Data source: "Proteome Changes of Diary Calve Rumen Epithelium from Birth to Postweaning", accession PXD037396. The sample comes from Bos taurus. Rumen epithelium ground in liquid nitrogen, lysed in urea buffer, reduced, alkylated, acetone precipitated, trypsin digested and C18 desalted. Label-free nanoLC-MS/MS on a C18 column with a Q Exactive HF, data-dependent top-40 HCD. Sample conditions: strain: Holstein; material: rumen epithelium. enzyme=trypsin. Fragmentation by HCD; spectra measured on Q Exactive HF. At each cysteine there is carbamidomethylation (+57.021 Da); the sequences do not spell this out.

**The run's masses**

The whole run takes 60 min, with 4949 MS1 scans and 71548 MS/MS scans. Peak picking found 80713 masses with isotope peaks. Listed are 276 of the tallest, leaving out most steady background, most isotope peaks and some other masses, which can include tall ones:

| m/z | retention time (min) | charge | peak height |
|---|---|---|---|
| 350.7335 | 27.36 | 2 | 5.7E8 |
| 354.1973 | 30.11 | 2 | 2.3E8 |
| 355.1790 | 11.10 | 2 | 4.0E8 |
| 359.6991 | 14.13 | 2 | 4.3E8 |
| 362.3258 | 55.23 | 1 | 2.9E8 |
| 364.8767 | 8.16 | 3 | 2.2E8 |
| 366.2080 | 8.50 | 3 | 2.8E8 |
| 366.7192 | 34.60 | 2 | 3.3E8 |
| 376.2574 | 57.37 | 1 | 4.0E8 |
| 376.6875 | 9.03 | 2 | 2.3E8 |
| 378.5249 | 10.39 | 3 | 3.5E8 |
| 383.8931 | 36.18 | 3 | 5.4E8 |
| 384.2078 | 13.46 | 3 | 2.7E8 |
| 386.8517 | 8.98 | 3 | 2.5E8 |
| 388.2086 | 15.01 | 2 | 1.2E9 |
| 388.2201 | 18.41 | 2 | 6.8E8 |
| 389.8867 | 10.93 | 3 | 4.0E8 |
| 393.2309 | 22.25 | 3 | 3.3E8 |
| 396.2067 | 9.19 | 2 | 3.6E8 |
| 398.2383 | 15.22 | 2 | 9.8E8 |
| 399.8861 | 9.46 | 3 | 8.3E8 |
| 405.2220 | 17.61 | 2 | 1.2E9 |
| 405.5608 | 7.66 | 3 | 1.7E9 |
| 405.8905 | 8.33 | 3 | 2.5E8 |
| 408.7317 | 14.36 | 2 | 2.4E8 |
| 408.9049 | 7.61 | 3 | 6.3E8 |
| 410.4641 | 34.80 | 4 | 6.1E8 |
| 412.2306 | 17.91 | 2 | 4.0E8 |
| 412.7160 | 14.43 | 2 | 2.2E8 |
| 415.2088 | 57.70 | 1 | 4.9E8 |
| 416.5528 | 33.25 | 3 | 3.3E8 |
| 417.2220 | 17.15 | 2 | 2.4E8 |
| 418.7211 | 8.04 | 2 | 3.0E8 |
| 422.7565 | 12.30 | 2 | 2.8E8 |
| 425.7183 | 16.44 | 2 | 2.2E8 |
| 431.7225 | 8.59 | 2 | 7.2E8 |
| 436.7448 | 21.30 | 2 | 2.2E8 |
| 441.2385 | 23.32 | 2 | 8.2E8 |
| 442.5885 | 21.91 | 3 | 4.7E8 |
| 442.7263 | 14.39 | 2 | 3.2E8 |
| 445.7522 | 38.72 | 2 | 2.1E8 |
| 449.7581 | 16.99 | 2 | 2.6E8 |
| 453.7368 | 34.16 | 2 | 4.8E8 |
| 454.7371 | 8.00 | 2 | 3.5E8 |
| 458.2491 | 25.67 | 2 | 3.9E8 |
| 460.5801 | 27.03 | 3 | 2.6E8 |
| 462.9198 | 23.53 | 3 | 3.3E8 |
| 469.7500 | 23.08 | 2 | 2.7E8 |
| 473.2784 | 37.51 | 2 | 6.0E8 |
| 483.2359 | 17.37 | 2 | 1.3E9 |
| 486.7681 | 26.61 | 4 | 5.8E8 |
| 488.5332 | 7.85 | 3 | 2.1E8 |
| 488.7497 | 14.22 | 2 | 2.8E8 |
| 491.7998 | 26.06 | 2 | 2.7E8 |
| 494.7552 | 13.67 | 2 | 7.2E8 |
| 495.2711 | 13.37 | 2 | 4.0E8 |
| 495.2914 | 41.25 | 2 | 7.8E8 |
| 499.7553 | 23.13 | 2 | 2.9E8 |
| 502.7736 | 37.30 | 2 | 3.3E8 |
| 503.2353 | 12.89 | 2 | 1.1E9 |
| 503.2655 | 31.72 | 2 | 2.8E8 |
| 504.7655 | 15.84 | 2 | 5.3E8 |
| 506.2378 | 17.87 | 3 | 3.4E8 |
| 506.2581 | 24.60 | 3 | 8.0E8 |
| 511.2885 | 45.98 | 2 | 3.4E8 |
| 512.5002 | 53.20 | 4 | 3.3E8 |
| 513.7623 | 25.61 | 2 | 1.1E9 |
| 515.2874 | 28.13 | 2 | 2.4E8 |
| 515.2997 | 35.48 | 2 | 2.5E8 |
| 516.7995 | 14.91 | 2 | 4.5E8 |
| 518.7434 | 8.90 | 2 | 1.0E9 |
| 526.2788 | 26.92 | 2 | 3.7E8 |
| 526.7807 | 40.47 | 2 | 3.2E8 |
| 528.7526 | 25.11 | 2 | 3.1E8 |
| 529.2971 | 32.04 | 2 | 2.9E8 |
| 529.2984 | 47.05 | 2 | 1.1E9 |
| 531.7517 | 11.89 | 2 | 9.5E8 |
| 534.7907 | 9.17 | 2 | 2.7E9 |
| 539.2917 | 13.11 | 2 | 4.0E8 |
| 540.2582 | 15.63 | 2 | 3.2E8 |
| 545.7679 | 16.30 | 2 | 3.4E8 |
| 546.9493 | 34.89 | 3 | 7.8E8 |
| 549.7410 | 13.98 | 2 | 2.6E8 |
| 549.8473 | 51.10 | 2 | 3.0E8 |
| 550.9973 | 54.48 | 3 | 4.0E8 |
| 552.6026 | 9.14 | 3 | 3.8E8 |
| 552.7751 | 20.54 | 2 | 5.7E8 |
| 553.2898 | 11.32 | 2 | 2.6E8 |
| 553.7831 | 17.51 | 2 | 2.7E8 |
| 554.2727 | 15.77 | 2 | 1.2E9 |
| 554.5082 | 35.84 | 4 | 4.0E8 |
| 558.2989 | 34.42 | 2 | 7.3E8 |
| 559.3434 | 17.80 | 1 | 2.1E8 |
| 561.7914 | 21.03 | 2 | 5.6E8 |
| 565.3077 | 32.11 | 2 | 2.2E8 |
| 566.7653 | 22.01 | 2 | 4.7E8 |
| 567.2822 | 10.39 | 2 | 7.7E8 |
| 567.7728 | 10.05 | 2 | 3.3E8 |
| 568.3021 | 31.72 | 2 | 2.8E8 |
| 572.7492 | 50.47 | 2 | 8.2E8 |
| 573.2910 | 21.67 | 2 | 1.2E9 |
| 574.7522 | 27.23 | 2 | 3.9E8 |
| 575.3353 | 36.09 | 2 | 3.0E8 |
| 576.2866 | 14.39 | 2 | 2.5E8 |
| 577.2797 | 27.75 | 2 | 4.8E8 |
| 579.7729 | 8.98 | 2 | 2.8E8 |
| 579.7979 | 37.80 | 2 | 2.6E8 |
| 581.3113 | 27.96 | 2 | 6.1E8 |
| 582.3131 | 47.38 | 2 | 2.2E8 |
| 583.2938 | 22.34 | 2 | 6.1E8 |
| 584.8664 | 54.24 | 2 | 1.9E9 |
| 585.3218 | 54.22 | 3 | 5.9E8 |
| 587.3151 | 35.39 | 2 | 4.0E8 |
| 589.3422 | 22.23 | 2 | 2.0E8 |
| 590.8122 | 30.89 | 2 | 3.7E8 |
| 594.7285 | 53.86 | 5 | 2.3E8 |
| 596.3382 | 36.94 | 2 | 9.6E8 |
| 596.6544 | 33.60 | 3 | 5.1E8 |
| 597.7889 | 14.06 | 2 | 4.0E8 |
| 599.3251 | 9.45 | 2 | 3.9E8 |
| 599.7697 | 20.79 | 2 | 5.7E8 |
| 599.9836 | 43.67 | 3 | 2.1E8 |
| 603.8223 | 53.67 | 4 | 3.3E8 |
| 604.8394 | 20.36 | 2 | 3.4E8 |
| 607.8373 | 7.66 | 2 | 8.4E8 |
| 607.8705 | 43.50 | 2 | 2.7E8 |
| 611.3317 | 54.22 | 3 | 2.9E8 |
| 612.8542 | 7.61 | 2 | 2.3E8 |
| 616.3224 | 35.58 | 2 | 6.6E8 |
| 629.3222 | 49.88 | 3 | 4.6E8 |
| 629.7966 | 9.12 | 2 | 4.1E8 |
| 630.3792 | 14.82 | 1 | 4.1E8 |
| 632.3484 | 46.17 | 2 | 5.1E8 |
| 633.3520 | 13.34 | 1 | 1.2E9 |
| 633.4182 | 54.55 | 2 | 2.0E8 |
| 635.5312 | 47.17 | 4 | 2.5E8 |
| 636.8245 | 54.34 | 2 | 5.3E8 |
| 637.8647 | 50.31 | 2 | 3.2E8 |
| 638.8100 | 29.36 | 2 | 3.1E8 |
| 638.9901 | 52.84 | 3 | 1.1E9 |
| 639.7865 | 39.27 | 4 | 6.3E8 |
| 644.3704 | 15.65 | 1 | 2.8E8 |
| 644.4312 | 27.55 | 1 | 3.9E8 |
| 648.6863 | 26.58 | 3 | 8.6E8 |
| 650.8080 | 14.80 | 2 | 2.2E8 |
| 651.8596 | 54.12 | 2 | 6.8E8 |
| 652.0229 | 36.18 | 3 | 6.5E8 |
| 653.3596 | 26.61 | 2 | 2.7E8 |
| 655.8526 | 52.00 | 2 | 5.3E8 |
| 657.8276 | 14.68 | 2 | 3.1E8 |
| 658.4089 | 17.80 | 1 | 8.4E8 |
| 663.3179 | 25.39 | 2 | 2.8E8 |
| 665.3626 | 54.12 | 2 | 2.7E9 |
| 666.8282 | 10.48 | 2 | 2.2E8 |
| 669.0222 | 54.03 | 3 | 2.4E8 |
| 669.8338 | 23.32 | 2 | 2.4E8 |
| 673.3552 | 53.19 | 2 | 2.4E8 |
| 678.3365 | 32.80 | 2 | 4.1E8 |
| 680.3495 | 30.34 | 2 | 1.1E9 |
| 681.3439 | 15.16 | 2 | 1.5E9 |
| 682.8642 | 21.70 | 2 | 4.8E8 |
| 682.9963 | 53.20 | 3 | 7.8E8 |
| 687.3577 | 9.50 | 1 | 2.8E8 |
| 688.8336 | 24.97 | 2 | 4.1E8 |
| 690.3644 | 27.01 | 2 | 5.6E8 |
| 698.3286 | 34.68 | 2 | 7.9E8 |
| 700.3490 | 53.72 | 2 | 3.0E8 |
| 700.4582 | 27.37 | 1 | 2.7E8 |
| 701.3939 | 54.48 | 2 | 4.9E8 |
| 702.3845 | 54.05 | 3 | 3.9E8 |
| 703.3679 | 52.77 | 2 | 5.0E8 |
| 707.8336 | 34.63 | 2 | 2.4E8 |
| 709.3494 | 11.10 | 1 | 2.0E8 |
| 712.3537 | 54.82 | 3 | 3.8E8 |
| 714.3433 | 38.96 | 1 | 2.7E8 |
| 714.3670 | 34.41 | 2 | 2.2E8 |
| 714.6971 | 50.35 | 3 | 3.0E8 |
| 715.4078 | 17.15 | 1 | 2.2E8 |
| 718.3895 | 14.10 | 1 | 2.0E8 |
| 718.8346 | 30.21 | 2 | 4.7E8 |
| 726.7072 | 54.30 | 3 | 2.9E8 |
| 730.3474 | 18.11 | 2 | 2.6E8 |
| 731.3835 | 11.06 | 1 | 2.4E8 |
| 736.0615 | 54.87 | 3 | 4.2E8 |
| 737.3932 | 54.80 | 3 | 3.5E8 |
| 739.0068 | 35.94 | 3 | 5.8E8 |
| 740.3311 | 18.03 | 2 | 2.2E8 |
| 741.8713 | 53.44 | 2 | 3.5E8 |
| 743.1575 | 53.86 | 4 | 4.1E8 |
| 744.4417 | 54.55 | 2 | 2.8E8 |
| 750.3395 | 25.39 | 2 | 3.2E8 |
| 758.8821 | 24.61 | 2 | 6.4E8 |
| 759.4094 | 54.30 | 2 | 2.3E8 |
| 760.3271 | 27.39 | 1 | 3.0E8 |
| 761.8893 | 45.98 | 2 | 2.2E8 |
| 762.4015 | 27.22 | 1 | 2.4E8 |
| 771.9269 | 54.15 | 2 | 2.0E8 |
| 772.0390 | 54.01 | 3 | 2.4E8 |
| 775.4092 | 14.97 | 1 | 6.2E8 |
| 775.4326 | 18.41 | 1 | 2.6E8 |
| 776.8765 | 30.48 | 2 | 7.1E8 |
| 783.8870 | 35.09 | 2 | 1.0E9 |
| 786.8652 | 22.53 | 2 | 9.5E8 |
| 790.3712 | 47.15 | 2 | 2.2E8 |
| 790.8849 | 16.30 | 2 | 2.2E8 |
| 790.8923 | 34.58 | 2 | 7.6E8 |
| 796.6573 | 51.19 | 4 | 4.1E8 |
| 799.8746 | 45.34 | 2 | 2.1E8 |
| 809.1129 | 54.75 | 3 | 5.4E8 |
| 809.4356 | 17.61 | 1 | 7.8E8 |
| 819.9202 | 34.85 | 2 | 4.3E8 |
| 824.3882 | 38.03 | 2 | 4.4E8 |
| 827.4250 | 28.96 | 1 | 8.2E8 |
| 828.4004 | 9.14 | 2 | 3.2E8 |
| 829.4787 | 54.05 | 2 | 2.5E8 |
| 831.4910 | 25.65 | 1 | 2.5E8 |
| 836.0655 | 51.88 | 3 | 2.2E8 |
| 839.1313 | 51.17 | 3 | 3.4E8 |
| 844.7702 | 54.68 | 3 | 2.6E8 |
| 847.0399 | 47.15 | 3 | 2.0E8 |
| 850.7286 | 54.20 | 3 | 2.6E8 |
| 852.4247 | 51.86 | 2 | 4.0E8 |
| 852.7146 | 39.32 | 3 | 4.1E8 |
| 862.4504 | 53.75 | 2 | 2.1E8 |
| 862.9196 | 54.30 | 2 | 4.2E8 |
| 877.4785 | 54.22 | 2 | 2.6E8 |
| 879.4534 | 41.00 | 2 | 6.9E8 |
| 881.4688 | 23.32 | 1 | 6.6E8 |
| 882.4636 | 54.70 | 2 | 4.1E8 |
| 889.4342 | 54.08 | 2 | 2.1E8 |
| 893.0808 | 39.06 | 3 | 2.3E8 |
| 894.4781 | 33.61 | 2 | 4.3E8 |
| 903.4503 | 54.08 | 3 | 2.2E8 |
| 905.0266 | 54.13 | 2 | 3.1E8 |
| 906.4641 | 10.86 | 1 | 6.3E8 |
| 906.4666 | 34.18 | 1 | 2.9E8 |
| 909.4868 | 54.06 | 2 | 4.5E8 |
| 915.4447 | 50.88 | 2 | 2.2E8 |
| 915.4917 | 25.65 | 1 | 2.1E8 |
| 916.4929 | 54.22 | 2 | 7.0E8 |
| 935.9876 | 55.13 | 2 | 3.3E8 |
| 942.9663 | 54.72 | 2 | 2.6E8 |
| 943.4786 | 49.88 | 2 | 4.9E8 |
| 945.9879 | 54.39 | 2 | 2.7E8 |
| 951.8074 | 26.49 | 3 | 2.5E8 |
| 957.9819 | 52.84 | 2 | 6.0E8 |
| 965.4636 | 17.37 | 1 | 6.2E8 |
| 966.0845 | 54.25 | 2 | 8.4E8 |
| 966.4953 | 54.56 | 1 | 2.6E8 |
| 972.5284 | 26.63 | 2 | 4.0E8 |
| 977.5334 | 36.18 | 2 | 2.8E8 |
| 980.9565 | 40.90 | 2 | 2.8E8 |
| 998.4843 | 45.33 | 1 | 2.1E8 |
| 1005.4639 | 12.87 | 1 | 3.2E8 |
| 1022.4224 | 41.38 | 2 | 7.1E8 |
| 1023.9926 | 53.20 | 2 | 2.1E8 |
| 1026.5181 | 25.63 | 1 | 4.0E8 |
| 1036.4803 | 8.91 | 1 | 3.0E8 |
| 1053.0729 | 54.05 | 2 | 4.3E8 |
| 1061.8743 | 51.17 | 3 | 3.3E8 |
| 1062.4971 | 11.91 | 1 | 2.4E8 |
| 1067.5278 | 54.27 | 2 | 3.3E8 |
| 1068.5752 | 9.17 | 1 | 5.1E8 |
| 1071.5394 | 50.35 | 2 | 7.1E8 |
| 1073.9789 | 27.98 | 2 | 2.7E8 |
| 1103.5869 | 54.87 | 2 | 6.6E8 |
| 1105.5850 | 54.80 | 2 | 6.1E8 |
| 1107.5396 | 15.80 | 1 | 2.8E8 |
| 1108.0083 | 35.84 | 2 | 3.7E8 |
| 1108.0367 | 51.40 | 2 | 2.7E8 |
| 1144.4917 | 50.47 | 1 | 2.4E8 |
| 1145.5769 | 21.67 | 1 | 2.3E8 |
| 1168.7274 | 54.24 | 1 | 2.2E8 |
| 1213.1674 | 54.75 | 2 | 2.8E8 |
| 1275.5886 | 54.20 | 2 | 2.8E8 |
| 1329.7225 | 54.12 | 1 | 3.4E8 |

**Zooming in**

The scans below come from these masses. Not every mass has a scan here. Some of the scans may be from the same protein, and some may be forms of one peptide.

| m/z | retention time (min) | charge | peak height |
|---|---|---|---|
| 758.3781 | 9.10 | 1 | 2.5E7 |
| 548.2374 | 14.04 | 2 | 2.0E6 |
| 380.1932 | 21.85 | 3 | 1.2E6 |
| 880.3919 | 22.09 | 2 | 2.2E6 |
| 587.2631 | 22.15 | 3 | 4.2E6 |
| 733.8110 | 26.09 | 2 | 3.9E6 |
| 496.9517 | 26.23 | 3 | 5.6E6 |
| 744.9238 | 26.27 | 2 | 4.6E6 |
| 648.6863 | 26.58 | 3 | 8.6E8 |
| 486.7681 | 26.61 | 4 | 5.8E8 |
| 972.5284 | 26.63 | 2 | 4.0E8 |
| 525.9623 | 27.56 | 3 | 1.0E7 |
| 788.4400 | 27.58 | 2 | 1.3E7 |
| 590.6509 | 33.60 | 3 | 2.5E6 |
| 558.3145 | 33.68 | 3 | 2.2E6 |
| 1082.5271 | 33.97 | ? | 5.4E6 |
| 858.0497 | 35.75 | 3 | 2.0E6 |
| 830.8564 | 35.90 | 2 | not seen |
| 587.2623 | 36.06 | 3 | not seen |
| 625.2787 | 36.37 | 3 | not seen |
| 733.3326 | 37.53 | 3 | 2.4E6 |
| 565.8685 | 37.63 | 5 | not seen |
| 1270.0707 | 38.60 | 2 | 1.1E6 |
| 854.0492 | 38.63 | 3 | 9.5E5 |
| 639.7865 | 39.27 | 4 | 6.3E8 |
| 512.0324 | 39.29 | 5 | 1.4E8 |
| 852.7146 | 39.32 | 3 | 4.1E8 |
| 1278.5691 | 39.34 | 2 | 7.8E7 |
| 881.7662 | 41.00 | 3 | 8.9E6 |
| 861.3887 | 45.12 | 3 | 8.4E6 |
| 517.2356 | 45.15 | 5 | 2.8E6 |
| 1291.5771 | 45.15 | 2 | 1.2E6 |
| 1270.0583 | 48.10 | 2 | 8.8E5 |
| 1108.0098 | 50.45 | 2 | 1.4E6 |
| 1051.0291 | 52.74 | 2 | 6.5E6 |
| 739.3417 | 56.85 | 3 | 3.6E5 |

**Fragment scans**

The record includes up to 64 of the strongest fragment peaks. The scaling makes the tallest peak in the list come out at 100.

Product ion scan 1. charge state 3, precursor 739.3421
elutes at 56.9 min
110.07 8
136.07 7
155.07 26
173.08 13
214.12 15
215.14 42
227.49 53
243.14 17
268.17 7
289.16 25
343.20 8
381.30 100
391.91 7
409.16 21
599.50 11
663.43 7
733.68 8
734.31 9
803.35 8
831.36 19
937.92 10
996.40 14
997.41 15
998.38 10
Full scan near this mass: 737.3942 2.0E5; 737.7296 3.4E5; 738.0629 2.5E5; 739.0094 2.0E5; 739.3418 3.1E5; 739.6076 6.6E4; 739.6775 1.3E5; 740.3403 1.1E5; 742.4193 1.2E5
Fragment annotation: no ion series assigned
Proposed sequence: unassigned

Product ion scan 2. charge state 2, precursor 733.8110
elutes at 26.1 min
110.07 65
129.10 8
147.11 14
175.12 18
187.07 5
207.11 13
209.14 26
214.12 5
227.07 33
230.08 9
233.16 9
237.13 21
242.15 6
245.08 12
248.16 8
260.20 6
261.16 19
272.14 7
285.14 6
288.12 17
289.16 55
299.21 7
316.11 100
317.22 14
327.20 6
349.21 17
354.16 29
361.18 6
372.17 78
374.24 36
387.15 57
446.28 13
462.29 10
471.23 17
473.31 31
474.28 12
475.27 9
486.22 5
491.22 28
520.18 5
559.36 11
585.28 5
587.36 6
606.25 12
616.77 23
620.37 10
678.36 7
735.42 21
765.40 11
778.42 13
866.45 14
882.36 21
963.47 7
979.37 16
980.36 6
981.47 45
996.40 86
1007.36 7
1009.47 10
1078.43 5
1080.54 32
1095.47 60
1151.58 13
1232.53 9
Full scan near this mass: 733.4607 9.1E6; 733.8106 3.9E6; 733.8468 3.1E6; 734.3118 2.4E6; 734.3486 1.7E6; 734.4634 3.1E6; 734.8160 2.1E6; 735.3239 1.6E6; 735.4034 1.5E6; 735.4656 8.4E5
Fragment annotation: imm H = 110.07, y1 = 175.12, a2 = 207.11, internal HV-28 = 209.14, internal VN = 214.12, internal ED-18 = 227.07, internal DN = 230.08, internal HV = 237.13, internal ED = 245.08, y2-17 = 272.14, internal FH = 285.14, y2 = 289.16, b3-18 = 354.16, internal VNF = 361.18, b3 = 372.17, b4 = 471.23, y4 = 491.22, b5 = 585.28, y5 = 606.25, y10(2+) = 616.77, y7 = 882.36, y8-17 = 979.37, y8 = 996.40, y9-17 = 1078.43, y9 = 1095.47, y10 = 1232.53
Proposed sequence: SFHVNFEDSDNR
Confidence: 90%
Runners-up: -

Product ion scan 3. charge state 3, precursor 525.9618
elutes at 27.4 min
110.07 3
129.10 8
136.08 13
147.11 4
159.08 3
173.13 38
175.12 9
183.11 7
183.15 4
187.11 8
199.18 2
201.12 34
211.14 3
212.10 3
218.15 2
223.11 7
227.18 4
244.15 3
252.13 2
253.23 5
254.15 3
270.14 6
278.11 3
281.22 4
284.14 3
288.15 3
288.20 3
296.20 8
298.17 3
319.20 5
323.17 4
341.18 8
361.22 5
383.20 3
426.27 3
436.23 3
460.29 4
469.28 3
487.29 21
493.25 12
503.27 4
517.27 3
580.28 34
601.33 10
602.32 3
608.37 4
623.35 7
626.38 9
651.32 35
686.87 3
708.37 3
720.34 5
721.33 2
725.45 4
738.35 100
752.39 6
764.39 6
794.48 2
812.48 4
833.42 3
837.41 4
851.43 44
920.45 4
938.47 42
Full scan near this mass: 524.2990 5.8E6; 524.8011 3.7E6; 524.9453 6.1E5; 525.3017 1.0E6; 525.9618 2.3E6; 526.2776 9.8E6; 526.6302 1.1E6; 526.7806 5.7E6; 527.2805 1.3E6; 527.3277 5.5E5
Fragment annotation: y1-18 = 129.10, imm Y = 136.08, y1 = 147.11, a2 = 173.13, b2-18 = 183.11, y4-17(2+) = 187.11, b2 = 201.12, y2 = 218.15, y5(2+) = 244.15, internal PAT-18 = 252.13, internal PAT = 270.14, internal PLS = 298.17, y3 = 319.20, internal PATA = 341.18, b4 = 426.27, y5-18 = 469.28, y5 = 487.29, y6 = 601.33, b6-18 = 608.37, b6 = 626.38, b7 = 725.45, y7 = 764.39, b8-18 = 794.48, b8 = 812.48, y8-18 = 833.42, y8 = 851.43
Proposed sequence: SLKPLSVSYNPATAK
Confidence: 99%
Runners-up: -

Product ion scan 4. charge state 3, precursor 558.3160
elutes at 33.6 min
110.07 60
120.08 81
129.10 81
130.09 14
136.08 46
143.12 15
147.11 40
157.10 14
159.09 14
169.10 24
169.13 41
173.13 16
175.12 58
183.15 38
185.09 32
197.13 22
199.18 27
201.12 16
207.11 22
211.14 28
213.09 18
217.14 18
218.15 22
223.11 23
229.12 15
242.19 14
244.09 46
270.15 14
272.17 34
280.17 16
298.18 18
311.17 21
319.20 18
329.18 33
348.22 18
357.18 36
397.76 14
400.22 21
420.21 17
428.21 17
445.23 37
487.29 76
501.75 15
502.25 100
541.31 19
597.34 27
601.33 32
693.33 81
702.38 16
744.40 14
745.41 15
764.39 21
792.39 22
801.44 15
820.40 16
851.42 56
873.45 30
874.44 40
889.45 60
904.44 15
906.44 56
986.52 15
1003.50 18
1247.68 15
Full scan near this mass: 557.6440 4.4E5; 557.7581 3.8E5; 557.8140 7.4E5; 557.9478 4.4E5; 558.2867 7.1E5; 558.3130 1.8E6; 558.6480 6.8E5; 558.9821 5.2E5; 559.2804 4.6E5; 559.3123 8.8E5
Against scan 3, this peptide measures about 97.06 Da heavier. Recurring here: that scan's y1, y2, y3, y5, y6, y7 and y8.
Fragment annotation: y1-18 = 129.10, y1-17 = 130.09, imm Y = 136.08, y1 = 147.11, a2 = 157.10, b2 = 185.09, y2-17 = 201.12, y2 = 218.15, b3-18 = 280.17, b3 = 298.18, y3 = 319.20, y5 = 487.29, y6 = 601.33, y7 = 764.39, y8 = 851.42, y12 = 1247.68
Proposed sequence: PSLKPLSVSYNPATAK
Confidence: 99%
Runners-up: -

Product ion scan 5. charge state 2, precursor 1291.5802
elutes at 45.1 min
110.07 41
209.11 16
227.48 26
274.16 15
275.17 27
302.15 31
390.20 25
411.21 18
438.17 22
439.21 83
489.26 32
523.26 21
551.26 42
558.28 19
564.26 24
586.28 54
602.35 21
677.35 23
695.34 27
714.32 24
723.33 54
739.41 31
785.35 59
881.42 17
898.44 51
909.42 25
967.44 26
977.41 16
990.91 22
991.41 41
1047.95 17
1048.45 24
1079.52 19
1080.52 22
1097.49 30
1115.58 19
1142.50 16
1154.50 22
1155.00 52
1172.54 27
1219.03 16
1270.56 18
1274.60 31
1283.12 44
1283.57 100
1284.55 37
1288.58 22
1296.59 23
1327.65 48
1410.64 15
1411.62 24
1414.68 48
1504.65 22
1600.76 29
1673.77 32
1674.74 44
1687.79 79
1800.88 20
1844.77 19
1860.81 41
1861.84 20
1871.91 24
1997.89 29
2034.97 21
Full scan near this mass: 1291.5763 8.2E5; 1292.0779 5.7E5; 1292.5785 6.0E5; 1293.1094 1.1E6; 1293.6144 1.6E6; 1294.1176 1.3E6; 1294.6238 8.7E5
Fragment annotation: imm H = 110.07, a2 = 274.16, y3 = 275.17, b2 = 302.15, y4 = 390.20, a3 = 411.21, b3 = 439.21, y5 = 489.26, a4 = 558.28, b4 = 586.28, y6 = 602.35, a5 = 695.34, b5 = 723.33, y7 = 739.41, a6 = 881.42, b6 = 909.42, b16(2+) = 990.91, b16(2+) iso1 = 991.41, b8 = 1079.52, b8 iso1 = 1080.52, b19(2+) = 1154.50, b19(2+) iso1 = 1155.00, y11 = 1172.54, b11 = 1410.64, y16 = 1673.77
Proposed sequence: [Delta:H(2)C(2)]-QFHFHWGITDDCGSEHLVDGAK
Confidence: 90%
Runners-up: -

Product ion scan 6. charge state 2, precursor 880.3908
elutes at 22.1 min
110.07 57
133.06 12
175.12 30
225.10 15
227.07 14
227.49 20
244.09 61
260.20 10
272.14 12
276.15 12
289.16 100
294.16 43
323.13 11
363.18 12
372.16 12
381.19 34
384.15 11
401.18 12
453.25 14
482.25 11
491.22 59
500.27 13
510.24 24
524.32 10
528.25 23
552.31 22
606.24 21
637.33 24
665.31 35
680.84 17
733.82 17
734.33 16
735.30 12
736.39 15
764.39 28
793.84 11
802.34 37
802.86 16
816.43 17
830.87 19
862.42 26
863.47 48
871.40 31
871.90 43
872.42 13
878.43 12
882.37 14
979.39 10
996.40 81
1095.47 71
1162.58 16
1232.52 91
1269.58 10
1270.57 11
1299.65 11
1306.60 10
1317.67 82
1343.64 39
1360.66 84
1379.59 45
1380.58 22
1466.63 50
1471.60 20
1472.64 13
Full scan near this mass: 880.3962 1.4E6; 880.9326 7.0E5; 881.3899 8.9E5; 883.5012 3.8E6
Compared with scan 2, this peptide measures about 293.16 Da heavier. Shared peaks include that scan's y1, y2, y4, y5, y7, y8, y9 and y10. Moved by the same mass: that scan's b4 to 764.39 (b7 here), b5 to 878.43 (b8 here).
Fragment annotation: imm H = 110.07, y1 = 175.12, y2-17 = 272.14, b3-18 = 276.15, y2 = 289.16, b3 = 294.16, b4-18 = 363.18, internal HSF = 372.16, b4 = 381.19, y4 = 491.22, a5 = 500.27, b5-18 = 510.24, b5 = 528.25, y5 = 606.24, b6 = 665.31, y12(2+) = 733.82, y6 = 735.30, a7 = 736.39, b7 = 764.39, y13-17(2+) = 793.84, y13(2+) = 802.34, y14(2+) = 830.87, precursor-18(2+) = 871.40, precursor-17(2+) = 871.90, b8 = 878.43, y7 = 882.37, y8-17 = 979.39, y8 = 996.40, y9 = 1095.47, y10 = 1232.52, b11 = 1269.58, b11 iso1 = 1270.57, y11 = 1379.59, y12 = 1466.63, b13 = 1471.60
Proposed sequence: VGHSFHVNFEDSDNR
Confidence: 99%
Runners-up: -

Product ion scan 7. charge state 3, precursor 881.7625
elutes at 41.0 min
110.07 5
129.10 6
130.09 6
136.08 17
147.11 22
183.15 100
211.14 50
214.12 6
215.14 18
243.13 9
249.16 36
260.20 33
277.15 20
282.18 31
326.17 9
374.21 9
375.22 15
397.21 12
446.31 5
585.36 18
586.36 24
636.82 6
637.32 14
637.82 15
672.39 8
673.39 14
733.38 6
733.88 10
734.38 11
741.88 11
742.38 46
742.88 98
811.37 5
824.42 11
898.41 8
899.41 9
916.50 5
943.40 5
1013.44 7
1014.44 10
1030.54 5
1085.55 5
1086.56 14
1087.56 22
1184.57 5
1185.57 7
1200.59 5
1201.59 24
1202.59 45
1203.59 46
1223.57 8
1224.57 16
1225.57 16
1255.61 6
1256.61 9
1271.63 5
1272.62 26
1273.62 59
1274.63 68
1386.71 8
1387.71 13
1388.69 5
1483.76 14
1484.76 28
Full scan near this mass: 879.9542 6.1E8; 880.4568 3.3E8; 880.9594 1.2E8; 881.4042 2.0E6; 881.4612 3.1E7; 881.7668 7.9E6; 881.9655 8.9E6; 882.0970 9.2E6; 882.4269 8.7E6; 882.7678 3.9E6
Fragment annotation: no ion series assigned
Proposed sequence: unidentified

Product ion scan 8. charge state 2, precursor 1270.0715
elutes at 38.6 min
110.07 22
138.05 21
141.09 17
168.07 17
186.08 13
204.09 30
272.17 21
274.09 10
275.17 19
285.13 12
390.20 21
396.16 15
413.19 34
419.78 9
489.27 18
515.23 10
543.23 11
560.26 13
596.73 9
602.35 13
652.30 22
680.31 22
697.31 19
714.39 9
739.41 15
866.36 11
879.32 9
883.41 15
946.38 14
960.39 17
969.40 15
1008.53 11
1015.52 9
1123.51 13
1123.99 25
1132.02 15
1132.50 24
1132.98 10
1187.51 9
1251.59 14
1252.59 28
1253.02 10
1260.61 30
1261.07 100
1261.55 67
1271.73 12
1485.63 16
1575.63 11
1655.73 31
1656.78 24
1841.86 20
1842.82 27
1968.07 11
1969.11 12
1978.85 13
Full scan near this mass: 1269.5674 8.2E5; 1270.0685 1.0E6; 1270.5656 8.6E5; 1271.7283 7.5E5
Fragment annotation: no ion series assigned
Proposed sequence: not identified

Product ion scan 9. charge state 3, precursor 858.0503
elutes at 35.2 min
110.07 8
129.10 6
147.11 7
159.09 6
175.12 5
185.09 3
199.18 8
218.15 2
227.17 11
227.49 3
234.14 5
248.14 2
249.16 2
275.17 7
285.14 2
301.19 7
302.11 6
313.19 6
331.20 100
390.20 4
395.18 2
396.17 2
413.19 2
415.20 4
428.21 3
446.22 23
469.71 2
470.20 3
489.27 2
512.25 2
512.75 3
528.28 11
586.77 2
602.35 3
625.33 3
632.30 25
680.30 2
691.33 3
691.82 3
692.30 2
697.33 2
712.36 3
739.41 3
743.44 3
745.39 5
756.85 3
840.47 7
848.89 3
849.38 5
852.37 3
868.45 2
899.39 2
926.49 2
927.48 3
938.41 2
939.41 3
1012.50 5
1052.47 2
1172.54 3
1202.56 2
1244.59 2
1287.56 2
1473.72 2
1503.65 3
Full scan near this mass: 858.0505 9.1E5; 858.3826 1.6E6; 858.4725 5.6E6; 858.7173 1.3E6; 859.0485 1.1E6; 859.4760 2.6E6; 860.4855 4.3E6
Compared with scan 5, this peptide measures about 10.02 Da lighter. Shared peaks include that scan's y3, y4, y5, y6, y7 and y11. Shifted by that mass: that scan's b6 to 899.39.
Fragment annotation: imm H = 110.07, y1-18 = 129.10, y1 = 147.11, imm W = 159.09, y2 = 218.15, a2 = 248.14, y3 = 275.17, y4 = 390.20, b3-18 = 395.18, b3-17 = 396.17, b3 = 413.19, b7-18(2+) = 469.71, b7-17(2+) = 470.20, y5 = 489.27, y11(2+) = 586.77, y6 = 602.35, b5-17 = 680.30, b11-17(2+) = 692.30, b5 = 697.33, y7 = 739.41, precursor-17(3+) = 852.37, y8 = 868.45, b6 = 899.39, y17(2+) = 938.41, b7-17 = 939.41, y10 = 1012.50, b8-17 = 1052.47, y11 = 1172.54, y12 = 1287.56, y14 = 1503.65
Proposed sequence: QFHFHW[Oxidation]GITDDCGSEHLVDGAK
Confidence: 90%
Runners-up: -

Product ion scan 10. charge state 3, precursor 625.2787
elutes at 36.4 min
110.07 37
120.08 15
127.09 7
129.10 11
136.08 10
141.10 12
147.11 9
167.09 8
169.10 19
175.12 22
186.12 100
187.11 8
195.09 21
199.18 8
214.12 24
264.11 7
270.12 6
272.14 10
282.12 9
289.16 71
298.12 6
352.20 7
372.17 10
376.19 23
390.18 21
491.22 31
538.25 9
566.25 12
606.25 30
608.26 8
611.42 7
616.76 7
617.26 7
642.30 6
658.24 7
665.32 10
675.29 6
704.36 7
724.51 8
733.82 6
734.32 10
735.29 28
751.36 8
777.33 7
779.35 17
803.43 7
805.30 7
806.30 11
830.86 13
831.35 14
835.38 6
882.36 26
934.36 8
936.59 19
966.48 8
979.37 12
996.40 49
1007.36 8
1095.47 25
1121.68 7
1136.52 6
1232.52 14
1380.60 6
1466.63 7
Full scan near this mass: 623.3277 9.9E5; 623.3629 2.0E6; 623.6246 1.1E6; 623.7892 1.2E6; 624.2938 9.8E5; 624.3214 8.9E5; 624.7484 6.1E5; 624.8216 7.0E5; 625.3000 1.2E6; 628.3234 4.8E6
Compared with scan 6, this peptide measures about 114.05 Da heavier. Recurring here: that scan's y6, y7, y8, y9, y10, y12, y12(2+) and y14(2+). Moved by the same mass: scan 6's b5 to 642.30 (b6 here), b6 to 779.35 (b7 here).
Fragment annotation: imm H = 110.07, imm F = 120.08, internal GH-28 = 167.09, y1 = 175.12, a2 = 186.12, internal GH = 195.09, b2 = 214.12, internal GHS-18 = 264.11, y2-17 = 272.14, internal GHS = 282.12, y2 = 289.16, internal HSF = 372.17, b7(2+) = 390.18, y4 = 491.22, y5 = 606.25, y10-17(2+) = 608.26, y10(2+) = 616.76, y10(2+) iso1 = 617.26, b6 = 642.30, y12(2+) = 733.82, y12(2+) iso1 = 734.32, y6 = 735.29, a7 = 751.36, b7 = 779.35, y14(2+) = 830.86, y14(2+) iso1 = 831.35, y7 = 882.36, y8-17 = 979.37, y8 = 996.40, y9 = 1095.47, y10 = 1232.52, y12 = 1466.63
Proposed sequence: NVGHSFHVNFEDSDNR
Confidence: 99%
Runners-up: -

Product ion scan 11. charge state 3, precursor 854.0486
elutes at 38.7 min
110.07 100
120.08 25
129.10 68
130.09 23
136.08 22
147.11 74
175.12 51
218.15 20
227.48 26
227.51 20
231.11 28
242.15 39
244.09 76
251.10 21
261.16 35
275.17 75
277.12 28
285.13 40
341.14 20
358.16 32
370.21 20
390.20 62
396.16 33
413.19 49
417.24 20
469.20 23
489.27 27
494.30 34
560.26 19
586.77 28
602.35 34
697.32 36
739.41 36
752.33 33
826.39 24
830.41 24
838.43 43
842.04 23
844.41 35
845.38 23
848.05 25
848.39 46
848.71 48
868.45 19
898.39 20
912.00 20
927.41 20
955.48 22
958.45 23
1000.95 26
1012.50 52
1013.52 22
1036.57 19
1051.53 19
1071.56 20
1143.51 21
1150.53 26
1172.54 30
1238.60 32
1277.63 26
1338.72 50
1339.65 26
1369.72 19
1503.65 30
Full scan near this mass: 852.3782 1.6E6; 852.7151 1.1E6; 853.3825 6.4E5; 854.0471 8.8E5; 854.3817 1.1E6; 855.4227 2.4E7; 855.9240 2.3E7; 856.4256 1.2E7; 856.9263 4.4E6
Compared with scan 9, this peptide measures about 12.01 Da lighter. The peaks in common include scan 9's y5, y6, y7, y8, y10, y11, y11(2+) and y14.
Fragment annotation: imm H = 110.07, imm F = 120.08, y1-18 = 129.10, y1-17 = 130.09, y1 = 147.11, y2 = 218.15, internal DGA = 244.09, y3 = 275.17, internal FH = 285.13, y7(2+) = 370.21, y4 = 390.20, b3-17 = 396.16, b3 = 413.19, y5 = 489.27, b4 = 560.26, y11(2+) = 586.77, y6 = 602.35, b5 = 697.32, y7 = 739.41, y14(2+) = 752.33, precursor-18(3+) = 848.05, y8 = 868.45, y9 = 955.48, y18(2+) = 1000.95, y10 = 1012.50, y11 = 1172.54, y14 = 1503.65
Proposed sequence: QFHFHW[Trp->Kynurenin]GITDDCGSEHLVDGAK
Confidence: 85%
Runners-up: -

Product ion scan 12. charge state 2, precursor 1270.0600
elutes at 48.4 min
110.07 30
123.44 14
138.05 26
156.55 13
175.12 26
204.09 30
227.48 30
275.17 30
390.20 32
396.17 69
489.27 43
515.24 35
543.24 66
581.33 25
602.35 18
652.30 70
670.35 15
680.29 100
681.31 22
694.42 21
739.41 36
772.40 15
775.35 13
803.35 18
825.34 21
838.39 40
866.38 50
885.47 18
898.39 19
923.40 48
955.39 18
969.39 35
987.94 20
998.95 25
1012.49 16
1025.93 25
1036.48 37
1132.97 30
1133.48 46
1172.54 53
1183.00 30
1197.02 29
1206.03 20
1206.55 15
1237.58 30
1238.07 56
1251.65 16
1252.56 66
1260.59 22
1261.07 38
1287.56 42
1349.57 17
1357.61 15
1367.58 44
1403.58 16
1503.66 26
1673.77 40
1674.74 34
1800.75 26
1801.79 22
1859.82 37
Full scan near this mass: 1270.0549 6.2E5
Against scan 11, the neutral mass is about 21.02 Da lighter. Shared peaks include that scan's y3, y4, y5, y6, y7, y10, y11 and y14.
Fragment annotation: imm H = 110.07, y3 = 275.17, y4 = 390.20, b3 = 396.17, y5 = 489.27, a4 = 515.24, b4 = 543.24, y6 = 602.35, a5 = 652.30, b5 = 680.29, y7 = 739.41, b6 = 866.38, b7 = 923.40, b16(2+) = 969.39, y18(2+) = 998.95, y10 = 1012.49, b17(2+) = 1025.93, b8 = 1036.48, b19(2+) = 1132.97, b19(2+) iso1 = 1133.48, y11 = 1172.54, b21(2+) = 1197.02, y21-17(2+) = 1206.03, b10 = 1252.56, precursor-18(2+) = 1261.07, y12 = 1287.56, b11-18 = 1349.57, b11 = 1367.58, y14 = 1503.66, y16 = 1673.77, y17 = 1859.82
Proposed sequence: [Gln->pyro-Glu]-QFHFHWGITDDCGSEHLVDGAK
Confidence: 99%
Runners-up: -

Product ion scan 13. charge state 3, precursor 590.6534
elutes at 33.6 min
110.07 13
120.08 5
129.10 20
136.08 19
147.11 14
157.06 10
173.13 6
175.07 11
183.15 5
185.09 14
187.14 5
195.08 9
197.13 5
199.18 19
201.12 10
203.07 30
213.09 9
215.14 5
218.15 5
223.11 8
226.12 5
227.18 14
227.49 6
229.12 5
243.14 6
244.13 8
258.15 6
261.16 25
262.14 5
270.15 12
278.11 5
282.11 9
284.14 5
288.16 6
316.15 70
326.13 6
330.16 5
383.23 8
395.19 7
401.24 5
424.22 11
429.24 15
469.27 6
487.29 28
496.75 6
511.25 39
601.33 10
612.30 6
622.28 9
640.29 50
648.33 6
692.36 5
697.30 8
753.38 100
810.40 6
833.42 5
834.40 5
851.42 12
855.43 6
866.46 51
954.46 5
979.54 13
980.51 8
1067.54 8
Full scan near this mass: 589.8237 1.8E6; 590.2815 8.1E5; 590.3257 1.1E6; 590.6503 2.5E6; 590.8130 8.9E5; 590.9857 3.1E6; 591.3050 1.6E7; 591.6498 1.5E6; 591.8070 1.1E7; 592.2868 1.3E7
Fragment annotation: y1-18 = 129.10, imm Y = 136.08, y1 = 147.11, a2 = 185.09, b2-18 = 195.08, y2-17 = 201.12, b2 = 213.09, y2 = 218.15, b3 = 282.11, b4 = 395.19, y5-18 = 469.27, y5 = 487.29, y6 = 601.33, y8-18 = 833.42, y8-17 = 834.40, y8 = 851.42
Proposed sequence: DPS[Dehydrated]LKPLSVSYNPATAK
Confidence: 15%
Runners-up: DPSLKPLS[Dehydrated]VSYNPATAK, probability 15%; D[Dehydrated]PSLKPLSVSYNPATAK, probability 10%

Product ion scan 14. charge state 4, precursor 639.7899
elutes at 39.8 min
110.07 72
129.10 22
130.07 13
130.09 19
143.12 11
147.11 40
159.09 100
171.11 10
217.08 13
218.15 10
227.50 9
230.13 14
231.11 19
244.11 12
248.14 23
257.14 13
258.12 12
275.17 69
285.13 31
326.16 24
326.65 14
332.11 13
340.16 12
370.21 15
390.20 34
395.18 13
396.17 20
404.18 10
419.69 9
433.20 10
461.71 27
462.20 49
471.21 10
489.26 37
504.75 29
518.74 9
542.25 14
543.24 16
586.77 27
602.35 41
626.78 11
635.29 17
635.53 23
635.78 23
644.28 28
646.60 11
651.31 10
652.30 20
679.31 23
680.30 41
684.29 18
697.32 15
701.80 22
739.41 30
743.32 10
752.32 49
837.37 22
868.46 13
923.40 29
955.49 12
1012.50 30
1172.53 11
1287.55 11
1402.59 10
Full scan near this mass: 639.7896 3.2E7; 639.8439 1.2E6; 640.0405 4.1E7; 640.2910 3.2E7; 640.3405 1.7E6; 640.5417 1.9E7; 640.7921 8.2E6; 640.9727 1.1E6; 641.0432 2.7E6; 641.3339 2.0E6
Compared with scan 11, this peptide measures about 3.99 Da lighter. Shared peaks include scan 11's y7, y7(2+), y8, y9, y10, y11, y11(2+) and y14(2+).
Fragment annotation: imm H = 110.07, y1-18 = 129.10, y1-17 = 130.09, internal GI-28 = 143.12, y1 = 147.11, imm W = 159.09, internal GI = 171.11, internal TD = 217.08, y2 = 218.15, internal WG = 244.11, a2 = 248.14, internal FH-28 = 257.14, b2-18 = 258.12, y3 = 275.17, internal FH = 285.13, internal TDD = 332.11, b5-18(2+) = 340.16, y7(2+) = 370.21, y4 = 390.20, b3-18 = 395.18, b3-17 = 396.17, b6-18(2+) = 433.20, b7-18(2+) = 461.71, b11(3+) = 462.20, y5 = 489.26, b8-17(2+) = 518.74, b4-18 = 542.25, b4-17 = 543.24, y11(2+) = 586.77, y6 = 602.35, b10-17(2+) = 626.78, b10(2+) = 635.29, precursor-17(4+) = 635.53, precursor-17(4+) iso1 = 635.78, y12(2+) = 644.28, b5-18 = 679.31, b5-17 = 680.30, b11-17(2+) = 684.29, b5 = 697.32, y13(2+) = 701.80, y7 = 739.41, y14-18(2+) = 743.32, y14(2+) = 752.32, y16(2+) = 837.37, y8 = 868.46, b7-17 = 923.40, y9 = 955.49, y10 = 1012.50, y11 = 1172.53, y12 = 1287.55, y13 = 1402.59
Proposed sequence: QFHFHWGITDDCGSEHLVDGAK
Confidence: 99%
Runners-up: -

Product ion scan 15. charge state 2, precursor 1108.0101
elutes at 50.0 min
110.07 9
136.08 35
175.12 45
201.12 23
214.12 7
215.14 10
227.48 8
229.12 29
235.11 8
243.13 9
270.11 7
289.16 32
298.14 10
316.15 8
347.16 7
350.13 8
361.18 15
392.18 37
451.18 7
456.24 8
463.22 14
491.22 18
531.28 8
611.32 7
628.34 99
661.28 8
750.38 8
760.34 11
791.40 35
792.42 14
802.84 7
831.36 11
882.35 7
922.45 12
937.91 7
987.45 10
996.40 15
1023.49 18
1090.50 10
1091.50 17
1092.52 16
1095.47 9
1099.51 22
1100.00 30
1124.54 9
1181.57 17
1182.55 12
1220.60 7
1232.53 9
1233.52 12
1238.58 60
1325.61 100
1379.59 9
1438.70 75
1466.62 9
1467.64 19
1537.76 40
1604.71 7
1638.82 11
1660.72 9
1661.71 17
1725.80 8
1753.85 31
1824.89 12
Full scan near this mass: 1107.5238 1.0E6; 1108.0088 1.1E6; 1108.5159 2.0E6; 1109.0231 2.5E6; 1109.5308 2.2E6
Against scan 10, this peptide measures about 341.19 Da heavier. Recurring here: that scan's y1, y2, y4, y7, y8, y9, y10 and y12.
Fragment annotation: imm H = 110.07, y1 = 175.12, a2 = 215.14, b2 = 243.13, y2 = 289.16, b4 = 456.24, y4 = 491.22, y7 = 882.35, y8 = 996.40, y9 = 1095.47, precursor-17(2+) = 1099.51, y10 = 1232.53, y11 = 1379.59, y12 = 1466.62, y14 = 1660.72
Proposed sequence: EIVNVGHSFHVNFEDSDNR
Confidence: 99%
Runners-up: -
Probably mixed in: DLYANTVLSGGTTMYPGIADR, charge 2, m/z 1108.04; its peaks: b2 = 229.12, y3 = 361.18, b3 = 392.18, b4 = 463.22, y6 = 628.34, y7 = 791.40, y8 = 922.45, y9 = 1023.49, y10 = 1124.54, y12 = 1238.58, y13 = 1325.61, y14 = 1438.70, y15 = 1537.76, y16 = 1638.82

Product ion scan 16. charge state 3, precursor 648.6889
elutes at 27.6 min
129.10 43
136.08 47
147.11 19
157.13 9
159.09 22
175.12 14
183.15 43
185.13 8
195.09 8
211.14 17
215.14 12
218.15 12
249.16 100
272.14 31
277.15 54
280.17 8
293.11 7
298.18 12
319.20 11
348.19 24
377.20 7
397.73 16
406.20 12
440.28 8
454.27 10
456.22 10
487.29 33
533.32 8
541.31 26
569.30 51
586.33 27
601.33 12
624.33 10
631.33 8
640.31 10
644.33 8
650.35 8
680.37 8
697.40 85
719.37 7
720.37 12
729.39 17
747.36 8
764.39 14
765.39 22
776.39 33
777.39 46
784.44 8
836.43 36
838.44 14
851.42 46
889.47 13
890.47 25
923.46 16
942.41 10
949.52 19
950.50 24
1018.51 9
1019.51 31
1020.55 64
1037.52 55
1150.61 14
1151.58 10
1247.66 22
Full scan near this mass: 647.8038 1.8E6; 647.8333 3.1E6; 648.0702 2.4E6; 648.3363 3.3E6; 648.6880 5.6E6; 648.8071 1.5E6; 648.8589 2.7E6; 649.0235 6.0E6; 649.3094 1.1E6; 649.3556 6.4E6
Compared with scan 4, the neutral mass is about 271.12 Da heavier. Shared peaks include that scan's y1, y2, y3, y5, y6, y7, y8 and y12. Shifted by that mass: that scan's b2 to 456.22 (b4 here), b3 to 569.30 (b5 here).
Fragment annotation: y1-18 = 129.10, imm Y = 136.08, y1 = 147.11, internal PL-28 = 183.15, internal PL = 211.14, y2 = 218.15, b2 = 272.14, internal PSL-18 = 280.17, internal PSL = 298.18, y3 = 319.20, b7(2+) = 397.73, b8(2+) = 454.27, b4 = 456.22, y5 = 487.29, a5 = 541.31, b5 = 569.30, y6 = 601.33, y12(2+) = 624.33, b6-17 = 680.37, b6 = 697.40, b13(2+) = 729.39, y7-17 = 747.36, y7 = 764.39, y8 = 851.42, b17-18(2+) = 890.47, y9 = 950.50, y10-18 = 1019.51, y10 = 1037.52, y11 = 1150.61, y12 = 1247.66
Proposed sequence: RDPSLKPLSVSYNPATAK
Confidence: 99%
Runners-up: -
Probably mixed in: LYEIGAGTSEVR, charge 2, m/z 647.83; its peaks: y1 = 175.12, b2 = 277.15, b3 = 406.20, y7 = 719.37, y8 = 776.39, y9 = 889.47

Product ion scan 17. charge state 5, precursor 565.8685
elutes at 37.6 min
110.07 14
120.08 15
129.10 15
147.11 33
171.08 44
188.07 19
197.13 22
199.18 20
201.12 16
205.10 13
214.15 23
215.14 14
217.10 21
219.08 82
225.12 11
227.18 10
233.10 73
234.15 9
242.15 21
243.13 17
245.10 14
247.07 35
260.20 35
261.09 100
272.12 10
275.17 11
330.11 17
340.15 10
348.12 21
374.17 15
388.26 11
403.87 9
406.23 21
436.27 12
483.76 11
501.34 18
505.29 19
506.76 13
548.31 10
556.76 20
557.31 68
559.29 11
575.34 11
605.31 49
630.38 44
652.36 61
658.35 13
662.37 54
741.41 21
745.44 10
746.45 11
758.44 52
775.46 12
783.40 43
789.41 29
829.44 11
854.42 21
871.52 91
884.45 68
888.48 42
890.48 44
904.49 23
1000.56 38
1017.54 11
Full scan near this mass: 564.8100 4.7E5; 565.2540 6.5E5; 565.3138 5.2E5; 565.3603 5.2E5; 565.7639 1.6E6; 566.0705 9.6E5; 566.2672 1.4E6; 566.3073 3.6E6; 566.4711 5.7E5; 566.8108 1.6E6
Fragment annotation: imm H = 110.07, imm F = 120.08, y1-18 = 129.10, y1 = 147.11, y2-17 = 201.12, y3 = 275.17, b9(3+) = 403.87, b6-18(2+) = 406.23, b7(2+) = 483.76, y10(2+) = 506.76, b9(2+) = 605.31, b6 = 829.44
Proposed sequence: LRQFHFHWGITDDCGSEHLVDGAK
Confidence: 90%
Runners-up: -

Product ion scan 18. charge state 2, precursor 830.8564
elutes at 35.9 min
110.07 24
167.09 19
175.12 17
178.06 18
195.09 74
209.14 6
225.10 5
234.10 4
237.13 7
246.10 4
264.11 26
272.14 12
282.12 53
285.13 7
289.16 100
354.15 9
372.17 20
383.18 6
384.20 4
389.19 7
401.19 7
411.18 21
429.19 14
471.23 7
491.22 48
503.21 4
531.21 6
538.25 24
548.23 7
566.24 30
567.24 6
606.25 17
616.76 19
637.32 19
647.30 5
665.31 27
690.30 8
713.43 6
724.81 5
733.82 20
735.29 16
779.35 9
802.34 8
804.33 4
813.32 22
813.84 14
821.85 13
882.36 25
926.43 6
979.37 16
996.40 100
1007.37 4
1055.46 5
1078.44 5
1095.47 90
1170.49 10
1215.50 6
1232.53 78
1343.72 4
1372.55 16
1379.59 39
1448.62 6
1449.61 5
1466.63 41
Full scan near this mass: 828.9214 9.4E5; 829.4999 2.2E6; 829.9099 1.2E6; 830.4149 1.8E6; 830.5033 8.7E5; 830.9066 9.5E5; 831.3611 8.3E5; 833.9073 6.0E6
Relative to scan 6, this peptide measures about 99.07 Da lighter. The peaks in common include that scan's y7, y8, y9, y10, y11, y12, y12(2+) and y13(2+). Shifted by that mass: scan 6's b3 to 195.09 (b2 here), b4 to 282.12 (b3 here), b5 to 429.19 (b4 here), b6 to 566.24 (b5 here), b7 to 665.31 (b6 here).
Fragment annotation: imm H = 110.07, a2 = 167.09, y1 = 175.12, b2 = 195.09, internal HV-28 = 209.14, internal HS = 225.10, internal HV = 237.13, b3-18 = 264.11, y2-17 = 272.14, b3 = 282.12, internal FH = 285.13, y2 = 289.16, internal HSF-18 = 354.15, internal HSF = 372.17, internal FHV = 384.20, a4 = 401.19, b4-18 = 411.18, b4 = 429.19, internal SFHV = 471.23, y4 = 491.22, a5 = 538.25, y9(2+) = 548.23, b5 = 566.24, y5 = 606.25, y10(2+) = 616.76, a6 = 637.32, b6-18 = 647.30, b6 = 665.31, y11(2+) = 690.30, y12-18(2+) = 724.81, y12(2+) = 733.82, y6 = 735.29, b7 = 779.35, y13(2+) = 802.34, precursor-18(2+) = 821.85, y7 = 882.36, b8 = 926.43, y8-17 = 979.37, y8 = 996.40, b9 = 1055.46, y9-17 = 1078.44, y9 = 1095.47, b10 = 1170.49, y10-17 = 1215.50, y10 = 1232.53, b12 = 1372.55, y11 = 1379.59, y12-18 = 1448.62, y12-17 = 1449.61, y12 = 1466.63
Proposed sequence: GHSFHVNFEDSDNR
Confidence: 99%
Runners-up: -

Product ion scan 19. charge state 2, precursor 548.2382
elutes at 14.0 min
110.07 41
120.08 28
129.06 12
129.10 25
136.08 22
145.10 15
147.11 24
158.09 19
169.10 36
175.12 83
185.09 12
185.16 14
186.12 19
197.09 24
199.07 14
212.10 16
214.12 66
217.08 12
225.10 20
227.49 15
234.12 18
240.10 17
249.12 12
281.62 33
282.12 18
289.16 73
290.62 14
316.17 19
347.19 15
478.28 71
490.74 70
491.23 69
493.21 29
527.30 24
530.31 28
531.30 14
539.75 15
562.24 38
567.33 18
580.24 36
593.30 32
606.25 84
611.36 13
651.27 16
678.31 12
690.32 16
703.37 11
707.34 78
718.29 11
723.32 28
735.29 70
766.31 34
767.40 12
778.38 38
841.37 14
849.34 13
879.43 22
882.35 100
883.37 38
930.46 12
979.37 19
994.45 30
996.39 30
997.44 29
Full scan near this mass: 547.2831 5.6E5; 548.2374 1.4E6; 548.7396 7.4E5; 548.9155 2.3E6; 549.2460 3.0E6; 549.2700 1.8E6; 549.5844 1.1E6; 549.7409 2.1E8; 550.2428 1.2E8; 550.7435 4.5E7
Relative to scan 2, this peptide measures about 371.15 Da lighter. The peaks in common include that scan's y1, y2, y5 and y7.
Fragment annotation: imm F = 120.08, y1-17 = 158.09, y1 = 175.12, a2 = 186.12, b2-17 = 197.09, b2 = 214.12, y2 = 289.16, y5 = 606.25, y6 = 735.29, y7 = 882.35, y8-17 = 979.37
Proposed sequence: VNFEDSDNR
Confidence: 99%
Runners-up: -

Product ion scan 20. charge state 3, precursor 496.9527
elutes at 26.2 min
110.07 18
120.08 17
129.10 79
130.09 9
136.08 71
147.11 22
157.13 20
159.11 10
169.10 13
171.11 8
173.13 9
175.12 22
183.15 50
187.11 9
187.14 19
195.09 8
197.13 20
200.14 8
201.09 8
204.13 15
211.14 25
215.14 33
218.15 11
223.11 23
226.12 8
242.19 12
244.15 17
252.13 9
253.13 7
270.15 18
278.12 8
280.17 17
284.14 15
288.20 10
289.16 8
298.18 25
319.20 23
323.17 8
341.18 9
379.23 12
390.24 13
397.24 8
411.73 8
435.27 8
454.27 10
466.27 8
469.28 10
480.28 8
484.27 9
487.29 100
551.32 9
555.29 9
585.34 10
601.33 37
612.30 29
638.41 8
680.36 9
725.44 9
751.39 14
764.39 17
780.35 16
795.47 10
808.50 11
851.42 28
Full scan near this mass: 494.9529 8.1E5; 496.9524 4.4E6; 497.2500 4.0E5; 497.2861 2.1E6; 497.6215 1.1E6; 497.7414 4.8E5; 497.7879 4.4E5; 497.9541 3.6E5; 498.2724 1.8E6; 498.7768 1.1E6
Relative to scan 3, this peptide measures about 87.03 Da lighter. Recurring here: that scan's y1, y2, y3, y5, y5(2+), y6, y7 and y8. Shifted by that mass: that scan's b7 to 638.41 (b6 here), b8 to 725.44 (b7 here).
Fragment annotation: y1-18 = 129.10, y1-17 = 130.09, imm Y = 136.08, y1 = 147.11, y4-17(2+) = 187.11, y2-18 = 200.14, y2 = 218.15, b2 = 242.19, y5(2+) = 244.15, internal PAT-18 = 252.13, internal PAT = 270.15, internal PLS-18 = 280.17, internal PLS = 298.18, y3 = 319.20, internal PATA = 341.18, y4 = 390.24, internal PLSV = 397.24, y5-18 = 469.28, internal PLSVS = 484.27, y5 = 487.29, y6 = 601.33, b6 = 638.41, b7 = 725.44, y7 = 764.39, y8 = 851.42
Proposed sequence: LKPLSVSYNPATAK
Confidence: 99%
Runners-up: -

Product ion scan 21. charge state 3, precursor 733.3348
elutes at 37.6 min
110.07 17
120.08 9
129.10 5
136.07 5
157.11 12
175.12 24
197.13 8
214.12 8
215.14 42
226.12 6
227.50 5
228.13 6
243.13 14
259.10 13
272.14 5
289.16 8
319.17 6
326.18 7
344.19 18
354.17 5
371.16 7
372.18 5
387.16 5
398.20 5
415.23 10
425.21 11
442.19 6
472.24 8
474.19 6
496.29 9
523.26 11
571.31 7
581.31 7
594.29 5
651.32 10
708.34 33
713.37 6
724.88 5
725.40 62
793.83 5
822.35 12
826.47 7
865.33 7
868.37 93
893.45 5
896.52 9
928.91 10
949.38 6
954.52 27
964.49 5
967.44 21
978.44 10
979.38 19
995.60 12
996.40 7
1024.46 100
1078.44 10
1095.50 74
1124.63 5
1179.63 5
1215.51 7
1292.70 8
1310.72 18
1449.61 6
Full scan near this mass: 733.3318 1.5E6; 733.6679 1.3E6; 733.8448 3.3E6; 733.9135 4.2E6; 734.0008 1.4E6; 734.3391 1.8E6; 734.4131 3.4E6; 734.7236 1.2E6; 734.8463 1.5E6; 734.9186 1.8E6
Fragment annotation: no ion series assigned
Proposed sequence: unassigned

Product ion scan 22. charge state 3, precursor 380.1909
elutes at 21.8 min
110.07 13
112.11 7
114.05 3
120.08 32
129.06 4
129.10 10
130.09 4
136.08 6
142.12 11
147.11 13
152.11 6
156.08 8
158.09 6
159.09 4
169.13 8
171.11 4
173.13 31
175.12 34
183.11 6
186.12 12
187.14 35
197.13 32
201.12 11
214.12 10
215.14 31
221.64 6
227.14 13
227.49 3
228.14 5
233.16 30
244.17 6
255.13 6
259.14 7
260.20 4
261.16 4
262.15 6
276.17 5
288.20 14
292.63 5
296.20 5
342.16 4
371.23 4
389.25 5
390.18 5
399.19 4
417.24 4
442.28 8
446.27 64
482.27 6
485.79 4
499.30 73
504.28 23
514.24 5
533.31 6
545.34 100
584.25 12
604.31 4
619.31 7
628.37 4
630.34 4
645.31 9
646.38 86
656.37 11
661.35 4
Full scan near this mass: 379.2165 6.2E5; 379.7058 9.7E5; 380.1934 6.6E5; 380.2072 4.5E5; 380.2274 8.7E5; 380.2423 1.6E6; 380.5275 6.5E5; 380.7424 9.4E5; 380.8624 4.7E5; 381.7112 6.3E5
Relative to scan 15, this peptide measures about 1076.45 Da lighter. Moved by the same mass: that scan's y10 to 156.08 (y1 here), y12 to 390.18 (y3 here), y14 to 584.25 (y5 here).
Fragment annotation: imm H = 110.07, imm F = 120.08, y1 = 156.08, a2 = 215.14, y5(2+) = 292.63, y6(2+) = 342.16, y3 = 390.18, y7(2+) = 399.19, y5 = 584.25
Proposed sequence: EIVNVGHSFH
Confidence: 50%
Runners-up: HGCHTVIASR with an M+1 precursor, probability 10%

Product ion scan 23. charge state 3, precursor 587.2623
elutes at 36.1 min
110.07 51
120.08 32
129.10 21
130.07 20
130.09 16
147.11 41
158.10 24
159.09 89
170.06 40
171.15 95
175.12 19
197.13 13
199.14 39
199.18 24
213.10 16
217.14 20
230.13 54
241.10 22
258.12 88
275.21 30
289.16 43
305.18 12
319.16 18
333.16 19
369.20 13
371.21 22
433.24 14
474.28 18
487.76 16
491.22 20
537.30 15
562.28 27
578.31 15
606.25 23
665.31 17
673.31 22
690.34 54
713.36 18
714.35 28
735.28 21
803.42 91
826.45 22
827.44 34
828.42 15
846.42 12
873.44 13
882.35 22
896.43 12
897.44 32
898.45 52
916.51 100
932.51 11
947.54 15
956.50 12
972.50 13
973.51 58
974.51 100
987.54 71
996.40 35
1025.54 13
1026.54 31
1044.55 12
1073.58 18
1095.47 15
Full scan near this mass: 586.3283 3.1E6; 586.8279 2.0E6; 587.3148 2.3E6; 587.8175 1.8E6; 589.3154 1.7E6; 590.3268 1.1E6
The same neutral mass as scan 6, in a different charge state, but 14 min later. Recurring here: scan 6's y1, y2, y4, y5, y6, y7, y8 and y9.
Fragment annotation: imm H = 110.07, imm F = 120.08, a2 = 129.10, y1 = 175.12, y2 = 289.16, b6(2+) = 333.16, y4 = 491.22, y5 = 606.25, b6 = 665.31, y6 = 735.28, y7 = 882.35, y8 = 996.40, y9 = 1095.47
Proposed sequence: VGHSFHVNFEDSDNR
Confidence: 99%
Runners-up: -

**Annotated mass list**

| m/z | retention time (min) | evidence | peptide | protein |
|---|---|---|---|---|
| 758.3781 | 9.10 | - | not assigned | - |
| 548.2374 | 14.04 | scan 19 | VNFEDSDNR | CA1 |
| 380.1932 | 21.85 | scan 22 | EIVNVGHSFH (uncertain) | CA1, if the peptide is right |
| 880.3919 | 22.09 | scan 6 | VGHSFHVNFEDSDNR | CA1 |
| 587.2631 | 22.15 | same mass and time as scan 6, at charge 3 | VGHSFHVNFEDSDNR | CA1 |
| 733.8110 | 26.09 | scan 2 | SFHVNFEDSDNR | CA1 |
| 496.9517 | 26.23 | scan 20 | LKPLSVSYNPATAK | CA1 |
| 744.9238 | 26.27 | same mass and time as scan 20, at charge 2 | LKPLSVSYNPATAK | CA1 |
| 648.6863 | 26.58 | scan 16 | RDPSLKPLSVSYNPATAK | CA1 |
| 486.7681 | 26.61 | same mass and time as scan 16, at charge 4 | RDPSLKPLSVSYNPATAK | CA1 |
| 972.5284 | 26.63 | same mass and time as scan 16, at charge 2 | RDPSLKPLSVSYNPATAK | CA1 |
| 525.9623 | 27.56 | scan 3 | SLKPLSVSYNPATAK | CA1 |
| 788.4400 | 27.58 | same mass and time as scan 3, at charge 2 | SLKPLSVSYNPATAK | CA1 |
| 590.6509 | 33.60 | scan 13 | DPS[Dehydrated]LKPLSVSYNPATAK (only a guess) | CA1, if the peptide is right |
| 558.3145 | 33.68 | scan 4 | PSLKPLSVSYNPATAK | CA1 |
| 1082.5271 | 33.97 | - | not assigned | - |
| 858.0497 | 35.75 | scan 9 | QFHFHW[Oxidation]GITDDCGSEHLVDGAK | CA1 |
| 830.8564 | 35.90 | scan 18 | GHSFHVNFEDSDNR | CA1 |
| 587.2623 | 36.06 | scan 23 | VGHSFHVNFEDSDNR | CA1 |
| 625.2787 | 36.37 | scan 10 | NVGHSFHVNFEDSDNR | CA1 |
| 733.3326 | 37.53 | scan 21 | not assigned | - |
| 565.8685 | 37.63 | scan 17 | LRQFHFHWGITDDCGSEHLVDGAK | CA1 |
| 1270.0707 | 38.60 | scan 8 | not assigned | - |
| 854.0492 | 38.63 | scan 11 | QFHFHW[Trp->Kynurenin]GITDDCGSEHLVDGAK | CA1 |
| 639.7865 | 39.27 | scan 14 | QFHFHWGITDDCGSEHLVDGAK | CA1 |
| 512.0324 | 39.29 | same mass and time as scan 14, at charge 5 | QFHFHWGITDDCGSEHLVDGAK | CA1 |
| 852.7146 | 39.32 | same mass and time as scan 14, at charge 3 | QFHFHWGITDDCGSEHLVDGAK | CA1 |
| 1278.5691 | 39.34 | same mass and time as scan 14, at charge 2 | QFHFHWGITDDCGSEHLVDGAK | CA1 |
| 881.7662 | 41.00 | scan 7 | not assigned | - |
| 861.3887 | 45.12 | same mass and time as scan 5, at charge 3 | [Delta:H(2)C(2)]-QFHFHWGITDDCGSEHLVDGAK | CA1 |
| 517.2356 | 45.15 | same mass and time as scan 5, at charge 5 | [Delta:H(2)C(2)]-QFHFHWGITDDCGSEHLVDGAK | CA1 |
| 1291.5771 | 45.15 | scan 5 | [Delta:H(2)C(2)]-QFHFHWGITDDCGSEHLVDGAK | CA1 |
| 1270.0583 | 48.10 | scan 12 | [Gln->pyro-Glu]-QFHFHWGITDDCGSEHLVDGAK | CA1 |
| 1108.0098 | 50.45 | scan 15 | EIVNVGHSFHVNFEDSDNR | CA1 |
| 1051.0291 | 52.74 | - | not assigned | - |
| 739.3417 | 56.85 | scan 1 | not assigned | - |

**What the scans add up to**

- Scans 2, 3, 4, 5, 6, 9, 10, 11, 12, 14, 15, 16, 17, 18, 19, 20 and 23: 12 peptides of Carbonic anhydrase 1 (CA1, Q1LZA1). These scans cover residues 41-77 and 91-114 of its 261 residues. Scans 13 and 22 may belong here too.